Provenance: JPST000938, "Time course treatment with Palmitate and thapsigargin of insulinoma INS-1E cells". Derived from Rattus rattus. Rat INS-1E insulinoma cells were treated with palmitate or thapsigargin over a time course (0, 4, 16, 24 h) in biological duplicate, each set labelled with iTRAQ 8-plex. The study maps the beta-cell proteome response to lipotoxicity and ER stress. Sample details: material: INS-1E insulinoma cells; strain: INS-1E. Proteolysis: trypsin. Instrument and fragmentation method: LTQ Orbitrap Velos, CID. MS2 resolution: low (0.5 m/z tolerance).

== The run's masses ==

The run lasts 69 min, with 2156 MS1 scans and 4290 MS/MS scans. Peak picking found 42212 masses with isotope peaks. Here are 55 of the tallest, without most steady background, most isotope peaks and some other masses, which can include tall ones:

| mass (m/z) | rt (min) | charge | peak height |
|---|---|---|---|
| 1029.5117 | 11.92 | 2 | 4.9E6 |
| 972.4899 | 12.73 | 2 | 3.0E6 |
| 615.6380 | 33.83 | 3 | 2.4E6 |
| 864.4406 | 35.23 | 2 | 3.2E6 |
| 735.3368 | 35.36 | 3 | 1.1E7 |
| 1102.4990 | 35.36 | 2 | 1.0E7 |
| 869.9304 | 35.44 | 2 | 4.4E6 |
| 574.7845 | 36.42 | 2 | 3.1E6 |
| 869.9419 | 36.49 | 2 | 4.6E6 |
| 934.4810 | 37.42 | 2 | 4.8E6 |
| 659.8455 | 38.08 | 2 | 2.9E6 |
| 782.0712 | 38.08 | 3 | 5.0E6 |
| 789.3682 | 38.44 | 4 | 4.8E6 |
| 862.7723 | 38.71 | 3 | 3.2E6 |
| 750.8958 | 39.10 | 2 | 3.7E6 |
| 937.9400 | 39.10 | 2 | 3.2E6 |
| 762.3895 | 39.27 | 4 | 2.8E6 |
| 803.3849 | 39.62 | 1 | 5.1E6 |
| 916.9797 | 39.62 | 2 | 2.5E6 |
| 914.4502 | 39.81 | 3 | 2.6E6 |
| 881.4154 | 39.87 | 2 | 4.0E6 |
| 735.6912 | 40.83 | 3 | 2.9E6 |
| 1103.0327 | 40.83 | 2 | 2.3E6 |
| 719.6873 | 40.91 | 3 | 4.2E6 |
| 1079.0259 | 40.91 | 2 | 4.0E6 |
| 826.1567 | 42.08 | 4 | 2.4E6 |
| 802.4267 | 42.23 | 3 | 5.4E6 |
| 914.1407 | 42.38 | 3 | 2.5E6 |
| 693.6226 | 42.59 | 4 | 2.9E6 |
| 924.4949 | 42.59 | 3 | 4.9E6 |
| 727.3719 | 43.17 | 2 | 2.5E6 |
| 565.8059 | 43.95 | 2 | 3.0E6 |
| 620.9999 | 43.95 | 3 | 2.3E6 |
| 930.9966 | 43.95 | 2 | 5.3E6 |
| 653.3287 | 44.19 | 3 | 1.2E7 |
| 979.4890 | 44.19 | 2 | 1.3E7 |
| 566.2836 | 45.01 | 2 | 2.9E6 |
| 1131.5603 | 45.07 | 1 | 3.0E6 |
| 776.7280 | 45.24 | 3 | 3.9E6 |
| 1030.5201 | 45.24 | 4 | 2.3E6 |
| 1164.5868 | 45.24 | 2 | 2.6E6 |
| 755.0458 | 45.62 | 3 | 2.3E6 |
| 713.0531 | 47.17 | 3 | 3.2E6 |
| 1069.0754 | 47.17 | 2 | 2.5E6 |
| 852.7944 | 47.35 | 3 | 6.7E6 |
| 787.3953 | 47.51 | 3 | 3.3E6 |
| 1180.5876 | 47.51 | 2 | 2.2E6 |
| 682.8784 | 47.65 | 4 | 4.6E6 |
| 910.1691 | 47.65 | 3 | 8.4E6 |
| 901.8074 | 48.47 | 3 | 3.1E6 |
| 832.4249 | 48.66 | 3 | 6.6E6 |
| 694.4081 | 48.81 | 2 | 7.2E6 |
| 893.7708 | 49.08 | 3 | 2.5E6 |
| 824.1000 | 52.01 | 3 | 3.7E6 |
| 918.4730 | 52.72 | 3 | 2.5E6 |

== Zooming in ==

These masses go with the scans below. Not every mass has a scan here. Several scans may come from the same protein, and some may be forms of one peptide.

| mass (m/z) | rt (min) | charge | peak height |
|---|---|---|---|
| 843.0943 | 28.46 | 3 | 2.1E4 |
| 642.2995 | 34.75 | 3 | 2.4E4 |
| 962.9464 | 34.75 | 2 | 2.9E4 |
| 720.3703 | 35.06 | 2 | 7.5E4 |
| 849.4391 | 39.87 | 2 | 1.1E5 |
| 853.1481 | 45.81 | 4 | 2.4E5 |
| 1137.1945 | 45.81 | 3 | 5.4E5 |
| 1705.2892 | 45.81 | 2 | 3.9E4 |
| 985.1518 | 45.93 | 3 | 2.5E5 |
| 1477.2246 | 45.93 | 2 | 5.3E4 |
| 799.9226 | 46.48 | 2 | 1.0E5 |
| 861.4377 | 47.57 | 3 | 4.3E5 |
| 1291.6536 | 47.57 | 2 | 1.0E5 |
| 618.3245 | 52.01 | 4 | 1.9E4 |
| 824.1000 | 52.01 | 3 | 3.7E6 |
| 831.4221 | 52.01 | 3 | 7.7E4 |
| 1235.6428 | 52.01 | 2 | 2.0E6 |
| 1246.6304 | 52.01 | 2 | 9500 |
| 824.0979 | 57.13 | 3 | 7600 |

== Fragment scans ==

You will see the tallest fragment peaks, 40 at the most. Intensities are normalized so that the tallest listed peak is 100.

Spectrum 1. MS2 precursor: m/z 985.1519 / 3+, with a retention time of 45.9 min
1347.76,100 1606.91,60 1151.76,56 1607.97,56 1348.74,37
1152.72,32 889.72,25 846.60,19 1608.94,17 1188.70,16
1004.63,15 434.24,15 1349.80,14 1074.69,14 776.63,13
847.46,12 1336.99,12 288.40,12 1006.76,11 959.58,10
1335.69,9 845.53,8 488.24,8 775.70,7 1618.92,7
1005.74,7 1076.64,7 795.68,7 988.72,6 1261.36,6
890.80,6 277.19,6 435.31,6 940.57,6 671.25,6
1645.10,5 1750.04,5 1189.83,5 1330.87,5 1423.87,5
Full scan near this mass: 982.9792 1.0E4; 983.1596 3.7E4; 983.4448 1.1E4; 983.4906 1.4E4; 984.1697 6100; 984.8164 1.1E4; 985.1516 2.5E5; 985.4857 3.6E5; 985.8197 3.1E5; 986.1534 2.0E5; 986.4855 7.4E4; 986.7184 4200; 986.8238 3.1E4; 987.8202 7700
Explained peaks: 288.40 = y2, 488.24 = y4, 846.60 = y7, 959.58 = y8, 1074.69 = y9, 1335.69 = y11, 1606.91 = y14, 434.24 = b1, 776.63 = b5, 889.72 = b6, 1004.63 = b7, 1151.76 = b8, 1347.76 = b10, 1618.92 = b13, 940.57 = b15^2, 1188.70 = y10 or y21^2, 435.31 = b1 isotope, 847.46 = y7 isotope, 890.80 = b6 isotope, 1005.74 = b7 isotope, 1152.72 = b8 isotope, 1348.74 = b10 isotope, 1607.97 = y14 isotope
Peptide candidates:
1. (itraq8)-ESGPTLDM(ox)PVPSSFNDITQEAELR - 0.99
Protein: Beta-glucuronidase (Gusb, P06760, Rattus norvegicus)

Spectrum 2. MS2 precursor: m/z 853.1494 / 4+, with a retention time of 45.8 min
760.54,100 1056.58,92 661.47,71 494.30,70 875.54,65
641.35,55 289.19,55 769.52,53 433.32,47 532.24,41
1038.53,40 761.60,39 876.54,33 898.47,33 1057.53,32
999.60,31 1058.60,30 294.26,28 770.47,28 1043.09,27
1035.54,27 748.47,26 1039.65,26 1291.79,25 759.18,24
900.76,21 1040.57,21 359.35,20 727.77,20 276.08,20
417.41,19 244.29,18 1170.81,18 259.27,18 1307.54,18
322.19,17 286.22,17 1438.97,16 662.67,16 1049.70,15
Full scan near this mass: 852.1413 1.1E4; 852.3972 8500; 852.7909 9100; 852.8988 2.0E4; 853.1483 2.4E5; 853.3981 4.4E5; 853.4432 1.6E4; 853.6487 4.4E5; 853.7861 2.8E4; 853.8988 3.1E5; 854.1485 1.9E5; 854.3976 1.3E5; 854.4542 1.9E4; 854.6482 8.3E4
Explained peaks: 322.19 = y2, 494.30 = y4, 641.35 = y5, 769.52 = y6, 898.47 = y7, 999.60 = y8, 1056.58 = y9, 433.32 = b1, 661.47 = b3, 760.54 = b4, 875.54 = b5, 1035.54 = b6, 1291.79 = b8, 1038.53 = y9-H2O, 662.67 = b3 isotope, 761.60 = b4 isotope, 770.47 = y6 isotope, 876.54 = b5 isotope, 1039.65 = y9-H2O isotope, 1057.53 = y9 isotope
Peptide candidates:
1. (itraq8)-QVEVDC(cam)QQC(cam)M(ox)LEILDTAGTEQFTAM(ox)R - 0.99
Protein: Ras-related protein Rap-1A (Rap1a, P62836, Rattus norvegicus)

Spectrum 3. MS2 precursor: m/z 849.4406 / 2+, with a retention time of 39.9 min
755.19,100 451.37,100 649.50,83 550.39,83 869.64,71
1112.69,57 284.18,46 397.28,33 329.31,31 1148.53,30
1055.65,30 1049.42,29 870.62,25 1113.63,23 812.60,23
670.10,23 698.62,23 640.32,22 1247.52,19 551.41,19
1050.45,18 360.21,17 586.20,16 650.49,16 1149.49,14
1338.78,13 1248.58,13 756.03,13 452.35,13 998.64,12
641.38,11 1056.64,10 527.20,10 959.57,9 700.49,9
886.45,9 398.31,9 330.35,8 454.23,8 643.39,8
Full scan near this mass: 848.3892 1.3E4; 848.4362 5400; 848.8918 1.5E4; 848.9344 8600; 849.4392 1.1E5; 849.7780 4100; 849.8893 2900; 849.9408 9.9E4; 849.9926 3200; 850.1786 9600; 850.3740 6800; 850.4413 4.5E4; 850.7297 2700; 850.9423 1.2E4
Explained peaks: 451.37 = y1, 550.39 = y2, 649.50 = y3, 812.60 = y4, 869.64 = y5, 998.64 = y6, 1055.65 = y7, 1112.69 = y8, 1338.78 = y10, 670.10 = y10^2, 698.62 = y11^2, 755.19 = y12^2, 360.21 = b3, 586.20 = b5, 643.39 = b6, 700.49 = b7, 886.45 = b9, 1049.42 = b10, 1148.53 = b11, 1247.52 = b12, 452.35 = y1 isotope, 551.41 = y2 isotope, 650.49 = y3 isotope, 870.62 = y5 isotope, 1050.45 = b10 isotope, 1056.64 = y7 isotope, 1113.63 = y8 isotope, 1149.49 = b11 isotope, 1248.58 = b12 isotope
Peptide candidates:
1. (ac)-M(ox)LGPEGGEGYVVK(itraq8) - 0.99
Protein: Heterogeneous nuclear ribonucleoprotein F (Hnrnpf, Q794E4, Rattus norvegicus)

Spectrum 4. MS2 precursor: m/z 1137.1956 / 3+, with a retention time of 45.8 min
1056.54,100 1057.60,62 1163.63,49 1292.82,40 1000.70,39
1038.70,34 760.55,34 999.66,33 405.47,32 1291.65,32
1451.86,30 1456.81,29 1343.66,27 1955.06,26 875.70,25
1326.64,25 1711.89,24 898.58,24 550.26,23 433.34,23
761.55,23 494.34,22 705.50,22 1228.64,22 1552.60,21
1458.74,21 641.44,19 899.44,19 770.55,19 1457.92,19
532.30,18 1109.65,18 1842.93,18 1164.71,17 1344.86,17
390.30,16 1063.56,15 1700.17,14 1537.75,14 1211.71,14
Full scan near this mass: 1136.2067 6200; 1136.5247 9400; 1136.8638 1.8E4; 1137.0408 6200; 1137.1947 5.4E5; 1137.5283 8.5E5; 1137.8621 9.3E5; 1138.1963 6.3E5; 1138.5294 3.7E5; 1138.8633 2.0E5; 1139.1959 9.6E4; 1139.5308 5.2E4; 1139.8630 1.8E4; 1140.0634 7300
Same neutral mass as scan 2, at another charge and at about the same time. Recurring here: that scan's b4, b5, b8, y4, y5, y7, y8 and y9.
Explained peaks: 494.34 = y4, 641.44 = y5, 898.58 = y7, 999.66 = y8, 1056.54 = y9, 1228.64 = y11, 1343.66 = y12, 1456.81 = y13, 433.34 = b1, 532.30 = b2, 760.55 = b4, 875.70 = b5, 1163.63 = b7, 1291.65 = b8, 1451.86 = b9, 1711.89 = b11, 1458.74 = b22^2, 1109.65 = y10-H2O, 1211.71 = y11-NH3, 1326.64 = y12-NH3, 405.47 = a1, 1057.60 = y9 isotope, 1164.71 = b7 isotope, 1344.86 = y12 isotope, 1457.92 = y13 isotope
Peptide candidates:
1. (itraq8)-QVEVDC(cam)QQC(cam)M(ox)LEILDTAGTEQFTAM(ox)R - 0.99
Protein: Ras-related protein Rap-1A (Rap1a, P62836, Rattus norvegicus)

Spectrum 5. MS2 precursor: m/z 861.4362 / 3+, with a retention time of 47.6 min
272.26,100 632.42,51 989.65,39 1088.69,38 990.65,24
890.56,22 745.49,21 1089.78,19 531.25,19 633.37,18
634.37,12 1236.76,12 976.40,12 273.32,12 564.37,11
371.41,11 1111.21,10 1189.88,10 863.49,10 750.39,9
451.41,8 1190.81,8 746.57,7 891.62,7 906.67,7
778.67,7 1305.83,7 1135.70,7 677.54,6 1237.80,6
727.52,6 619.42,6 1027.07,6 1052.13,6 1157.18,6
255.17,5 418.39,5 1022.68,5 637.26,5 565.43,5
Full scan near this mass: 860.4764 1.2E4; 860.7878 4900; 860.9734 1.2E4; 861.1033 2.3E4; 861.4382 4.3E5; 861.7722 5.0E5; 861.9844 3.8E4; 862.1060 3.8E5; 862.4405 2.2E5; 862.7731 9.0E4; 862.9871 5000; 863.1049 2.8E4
Explained peaks: 272.26 = y2, 371.41 = y3, 531.25 = y4, 632.42 = y5, 745.49 = y6, 418.39 = b1, 890.56 = b5, 989.65 = b6, 1088.69 = b7, 1189.88 = b8, 976.40 = b15^2, 255.17 = y2-NH3, 727.52 = y6-H2O, 633.37 = y5 isotope, 746.57 = y6 isotope, 891.62 = b5 isotope, 990.65 = b6 isotope, 1089.78 = b7 isotope, 1190.81 = b8 isotope
Peptide candidates:
1. (itraq8)-IEEDVVVTDSGM(ox)ELLTC(cam)VPR - 0.99
Protein: Xaa-Pro dipeptidase (Pepd, Q5I0D7, Rattus norvegicus)

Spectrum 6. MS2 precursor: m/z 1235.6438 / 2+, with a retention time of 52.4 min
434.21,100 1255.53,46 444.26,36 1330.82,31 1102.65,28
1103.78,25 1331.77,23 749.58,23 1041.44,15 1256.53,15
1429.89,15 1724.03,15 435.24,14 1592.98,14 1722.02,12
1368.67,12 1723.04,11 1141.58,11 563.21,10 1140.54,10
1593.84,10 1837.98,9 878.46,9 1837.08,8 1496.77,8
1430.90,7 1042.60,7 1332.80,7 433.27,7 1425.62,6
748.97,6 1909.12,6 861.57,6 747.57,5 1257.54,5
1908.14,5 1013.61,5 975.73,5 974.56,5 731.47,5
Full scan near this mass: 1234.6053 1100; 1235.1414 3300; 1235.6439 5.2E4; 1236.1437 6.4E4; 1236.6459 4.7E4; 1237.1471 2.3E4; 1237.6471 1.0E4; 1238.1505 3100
Explained peaks: 444.26 = y4, 747.57 = y7, 861.57 = y8, 974.56 = y9, 1102.65 = y11, 1330.82 = y13, 1429.89 = y14, 1592.98 = y15, 1722.02 = y16, 1837.08 = y17, 1908.14 = y18, 434.21 = b1, 563.21 = b2, 749.58 = b4, 878.46 = b5, 1041.44 = b6, 1140.54 = b7, 1255.53 = b8, 1368.67 = b9, 1425.62 = b10, 1496.77 = b11, 1724.03 = b13, 731.47 = b4-H2O, 1013.61 = a6, 435.24 = b1 isotope, 1042.60 = b6 isotope, 1103.78 = y11 isotope, 1256.53 = b8 isotope, 1331.77 = y13 isotope, 1430.90 = y14 isotope, 1593.84 = y15 isotope, 1723.04 = y16 isotope, 1837.98 = y17 isotope, 1909.12 = y18 isotope
Peptide candidates:
1. (itraq8)-EEADEYVDIGALNGVFVLGR - 0.99
Protein: ATP-citrate synthase (Acly, P16638, Rattus norvegicus)

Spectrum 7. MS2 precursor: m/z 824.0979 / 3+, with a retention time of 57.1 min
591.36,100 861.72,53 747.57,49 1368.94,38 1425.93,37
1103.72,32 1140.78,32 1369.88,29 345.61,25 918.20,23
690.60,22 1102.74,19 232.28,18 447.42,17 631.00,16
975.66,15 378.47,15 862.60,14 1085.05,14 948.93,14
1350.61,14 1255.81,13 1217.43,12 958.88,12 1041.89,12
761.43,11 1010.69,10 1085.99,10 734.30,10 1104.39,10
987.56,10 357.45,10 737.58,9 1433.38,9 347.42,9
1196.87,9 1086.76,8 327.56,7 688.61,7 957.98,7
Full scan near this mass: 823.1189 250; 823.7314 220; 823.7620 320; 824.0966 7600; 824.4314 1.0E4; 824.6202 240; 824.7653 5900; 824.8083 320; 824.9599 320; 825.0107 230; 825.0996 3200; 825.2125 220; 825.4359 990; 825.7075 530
Same neutral mass as scan 6, at another charge, but 5 min later. Recurring here: scan 6's b6, b7, b8, b9, b10, y7, y8 and y11.
Explained peaks: 232.28 = y2, 345.61 = y3, 591.36 = y5, 690.60 = y6, 747.57 = y7, 861.72 = y8, 1102.74 = y11, 1041.89 = b6, 1140.78 = b7, 1255.81 = b8, 1368.94 = b9, 1425.93 = b10, 327.56 = y3-H2O, 957.98 = y9-NH3, 1369.88 = b9 isotope
Peptide candidates:
1. (itraq8)-EEADEYVDIGALNGVFVLGR - 0.99
Protein: ATP-citrate synthase (Acly, P16638, Rattus norvegicus)

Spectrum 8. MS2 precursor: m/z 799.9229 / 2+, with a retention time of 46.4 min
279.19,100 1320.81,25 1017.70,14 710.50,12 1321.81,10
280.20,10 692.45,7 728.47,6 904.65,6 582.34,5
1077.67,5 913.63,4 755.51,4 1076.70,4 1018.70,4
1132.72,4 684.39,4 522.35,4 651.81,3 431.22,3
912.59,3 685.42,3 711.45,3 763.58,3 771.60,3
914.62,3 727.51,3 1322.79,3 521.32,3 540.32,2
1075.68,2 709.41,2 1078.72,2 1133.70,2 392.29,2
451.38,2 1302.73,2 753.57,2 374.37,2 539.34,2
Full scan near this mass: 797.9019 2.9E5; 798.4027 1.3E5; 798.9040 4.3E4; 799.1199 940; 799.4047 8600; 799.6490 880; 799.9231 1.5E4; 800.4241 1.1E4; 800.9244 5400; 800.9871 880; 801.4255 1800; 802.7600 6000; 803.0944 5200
Explained peaks: 279.19 = y2, 582.34 = y5, 692.45 = b3, 904.65 = b5, 1017.70 = b6, 1132.72 = b7, 1320.81 = b9, 1302.73 = b9-H2O, 763.58 = a4, 1018.70 = b6 isotope, 1133.70 = b7 isotope, 1321.81 = b9 isotope
Peptide candidates:
1. (itraq8)-NC(cam)IVLIDSTPY - 0.99
Protein: Small ribosomal subunit protein eS8 (Rps8, P62243, Rattus norvegicus)

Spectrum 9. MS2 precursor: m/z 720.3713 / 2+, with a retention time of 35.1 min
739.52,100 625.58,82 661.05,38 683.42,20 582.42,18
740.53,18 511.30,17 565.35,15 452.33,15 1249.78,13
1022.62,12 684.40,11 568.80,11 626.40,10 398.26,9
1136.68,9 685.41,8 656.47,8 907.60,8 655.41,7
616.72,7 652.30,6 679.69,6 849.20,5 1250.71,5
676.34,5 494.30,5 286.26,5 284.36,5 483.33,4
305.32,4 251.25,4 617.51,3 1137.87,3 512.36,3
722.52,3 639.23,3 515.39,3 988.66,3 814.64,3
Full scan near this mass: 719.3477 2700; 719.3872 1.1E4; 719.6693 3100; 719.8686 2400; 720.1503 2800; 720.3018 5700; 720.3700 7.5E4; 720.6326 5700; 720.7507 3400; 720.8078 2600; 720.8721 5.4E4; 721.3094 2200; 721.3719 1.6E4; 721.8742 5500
Explained peaks: 814.64 = y8, 988.66 = y10, 452.33 = b1, 626.40 = b3, 739.52 = b4, 907.60 = b6, 1022.62 = b7, 1136.68 = b8, 1249.78 = b9, 286.26 = y3-H2O, 515.39 = y5-H2O, 683.42 = y7-H2O, 722.52 = b4-NH3, 511.30 = a2, 740.53 = b4 isotope, 1137.87 = b8 isotope, 1250.71 = b9 isotope
Peptide candidates:
1. (itraq8)-M(ox)SSLPADNLAT - 0.99
Protein: Pituitary adenylate cyclase-activating polypeptide type I receptor (Adcyap1r1, P32215, Rattus norvegicus)

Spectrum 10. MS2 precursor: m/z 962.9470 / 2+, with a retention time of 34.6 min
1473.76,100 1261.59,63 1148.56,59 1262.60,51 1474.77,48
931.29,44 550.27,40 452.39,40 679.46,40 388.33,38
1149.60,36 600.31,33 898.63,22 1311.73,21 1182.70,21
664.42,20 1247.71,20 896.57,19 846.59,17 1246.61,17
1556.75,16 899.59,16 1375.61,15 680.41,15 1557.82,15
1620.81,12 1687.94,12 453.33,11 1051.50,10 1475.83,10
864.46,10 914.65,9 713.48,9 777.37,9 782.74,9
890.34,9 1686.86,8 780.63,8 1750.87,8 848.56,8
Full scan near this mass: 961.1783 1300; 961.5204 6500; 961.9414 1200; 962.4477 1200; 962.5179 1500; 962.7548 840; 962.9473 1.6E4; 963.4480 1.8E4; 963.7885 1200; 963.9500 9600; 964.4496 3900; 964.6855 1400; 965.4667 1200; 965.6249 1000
Explained peaks: 550.27 = y4, 679.46 = y5, 1051.50 = y9, 1148.56 = y10, 1261.59 = y11, 1473.76 = y13, 452.39 = b1, 664.42 = b3, 777.37 = b4, 931.29 = b6, 1246.61 = b9, 1375.61 = b10, 1750.87 = b13, 846.59 = a5, 680.41 = y5 isotope, 1149.60 = y10 isotope, 1262.60 = y11 isotope, 1474.77 = y13 isotope
Peptide candidates:
1. (itraq8)-M(ox)PDLPGAEDEPYDR - 0.99
Protein: Kynurenine--oxoglutarate transaminase 1 (Kyat1, Q08415, Rattus norvegicus)

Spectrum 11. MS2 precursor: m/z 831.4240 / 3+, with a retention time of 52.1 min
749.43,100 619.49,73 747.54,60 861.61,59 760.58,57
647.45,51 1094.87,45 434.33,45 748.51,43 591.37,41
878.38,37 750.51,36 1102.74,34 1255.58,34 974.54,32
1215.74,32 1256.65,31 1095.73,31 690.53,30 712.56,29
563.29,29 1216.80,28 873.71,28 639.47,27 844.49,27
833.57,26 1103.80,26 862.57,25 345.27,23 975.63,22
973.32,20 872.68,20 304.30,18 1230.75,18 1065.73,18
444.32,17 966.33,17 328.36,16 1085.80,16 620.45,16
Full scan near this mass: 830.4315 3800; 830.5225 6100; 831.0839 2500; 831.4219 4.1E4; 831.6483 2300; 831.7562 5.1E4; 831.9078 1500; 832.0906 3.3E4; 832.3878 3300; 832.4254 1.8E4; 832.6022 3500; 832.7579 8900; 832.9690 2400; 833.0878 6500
Compared with scan 6, this peptide measures about 21.98 Da heavier. The peaks in common include scan 6's b2, b4, b5, y4, y7, y8, y9 and y11.
Explained peaks: 345.27 = y3, 444.32 = y4, 591.37 = y5, 690.53 = y6, 747.54 = y7, 861.61 = y8, 974.54 = y9, 1102.74 = y11, 1215.74 = y12, 872.68 = y16^2, 434.33 = b1, 563.29 = b2, 749.43 = b4, 878.38 = b5, 639.47 = b8^2, 873.71 = b13^2, 328.36 = y3-NH3, 844.49 = y8-NH3, 1065.73 = b17-H2O^2, 750.51 = b4 isotope, 862.57 = y8 isotope, 975.63 = y9 isotope, 1103.80 = y11 isotope, 1216.80 = y12 isotope
Peptide candidates:
1. (itraq8)-EEADEYVDIGALNGVFVLGR, carrying a sodium ion in place of a proton (+21.982 Da) at an undetermined site - 0.90
Protein: ATP-citrate synthase (Acly, P16638, Rattus norvegicus)

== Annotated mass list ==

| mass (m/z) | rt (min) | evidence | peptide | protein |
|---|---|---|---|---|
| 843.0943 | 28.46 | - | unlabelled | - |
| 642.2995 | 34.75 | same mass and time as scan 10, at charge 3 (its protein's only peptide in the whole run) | (itraq8)-M(ox)PDLPGAEDEPYDR | Kyat1 (rests on one peptide) |
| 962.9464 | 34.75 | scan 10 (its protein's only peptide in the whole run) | (itraq8)-M(ox)PDLPGAEDEPYDR | Kyat1 (rests on one peptide) |
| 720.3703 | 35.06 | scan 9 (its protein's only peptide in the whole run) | (itraq8)-M(ox)SSLPADNLAT | Adcyap1r1 (rests on one peptide) |
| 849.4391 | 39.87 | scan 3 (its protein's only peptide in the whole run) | (ac)-M(ox)LGPEGGEGYVVK(itraq8) | Hnrnpf (rests on one peptide) |
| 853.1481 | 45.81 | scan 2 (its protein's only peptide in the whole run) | (itraq8)-QVEVDC(cam)QQC(cam)M(ox)LEILDTAGTEQFTAM(ox)R | Rap1a (rests on one peptide) |
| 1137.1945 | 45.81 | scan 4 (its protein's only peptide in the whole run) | (itraq8)-QVEVDC(cam)QQC(cam)M(ox)LEILDTAGTEQFTAM(ox)R | Rap1a (rests on one peptide) |
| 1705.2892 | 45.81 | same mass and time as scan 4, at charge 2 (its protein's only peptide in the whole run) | (itraq8)-QVEVDC(cam)QQC(cam)M(ox)LEILDTAGTEQFTAM(ox)R | Rap1a (rests on one peptide) |
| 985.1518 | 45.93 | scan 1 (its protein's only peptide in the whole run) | (itraq8)-ESGPTLDM(ox)PVPSSFNDITQEAELR | Gusb (rests on one peptide) |
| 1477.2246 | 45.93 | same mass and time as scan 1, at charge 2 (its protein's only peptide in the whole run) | (itraq8)-ESGPTLDM(ox)PVPSSFNDITQEAELR | Gusb (rests on one peptide) |
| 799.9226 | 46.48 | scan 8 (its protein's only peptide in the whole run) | (itraq8)-NC(cam)IVLIDSTPY | Rps8 (rests on one peptide) |
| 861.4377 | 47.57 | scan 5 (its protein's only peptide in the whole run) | (itraq8)-IEEDVVVTDSGM(ox)ELLTC(cam)VPR | Pepd (rests on one peptide) |
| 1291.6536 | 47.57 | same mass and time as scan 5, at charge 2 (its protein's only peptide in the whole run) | (itraq8)-IEEDVVVTDSGM(ox)ELLTC(cam)VPR | Pepd (rests on one peptide) |
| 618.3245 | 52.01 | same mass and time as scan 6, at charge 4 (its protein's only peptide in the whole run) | (itraq8)-EEADEYVDIGALNGVFVLGR | Acly (rests on one peptide) |
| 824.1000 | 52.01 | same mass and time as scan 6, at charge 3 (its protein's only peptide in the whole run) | (itraq8)-EEADEYVDIGALNGVFVLGR | Acly (rests on one peptide) |
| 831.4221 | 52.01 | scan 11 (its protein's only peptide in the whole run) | (itraq8)-EEADEYVDIGALNGVFVLGR plus a sodium ion in place of a proton (+21.982 Da), site not determined | Acly (rests on one peptide) |
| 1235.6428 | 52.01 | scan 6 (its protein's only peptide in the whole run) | (itraq8)-EEADEYVDIGALNGVFVLGR | Acly (rests on one peptide) |
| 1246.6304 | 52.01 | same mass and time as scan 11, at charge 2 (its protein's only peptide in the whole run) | (itraq8)-EEADEYVDIGALNGVFVLGR with a sodium ion in place of a proton (+21.982 Da); the site is not settled | Acly (rests on one peptide) |
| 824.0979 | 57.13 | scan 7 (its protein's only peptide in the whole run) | (itraq8)-EEADEYVDIGALNGVFVLGR | Acly (rests on one peptide) |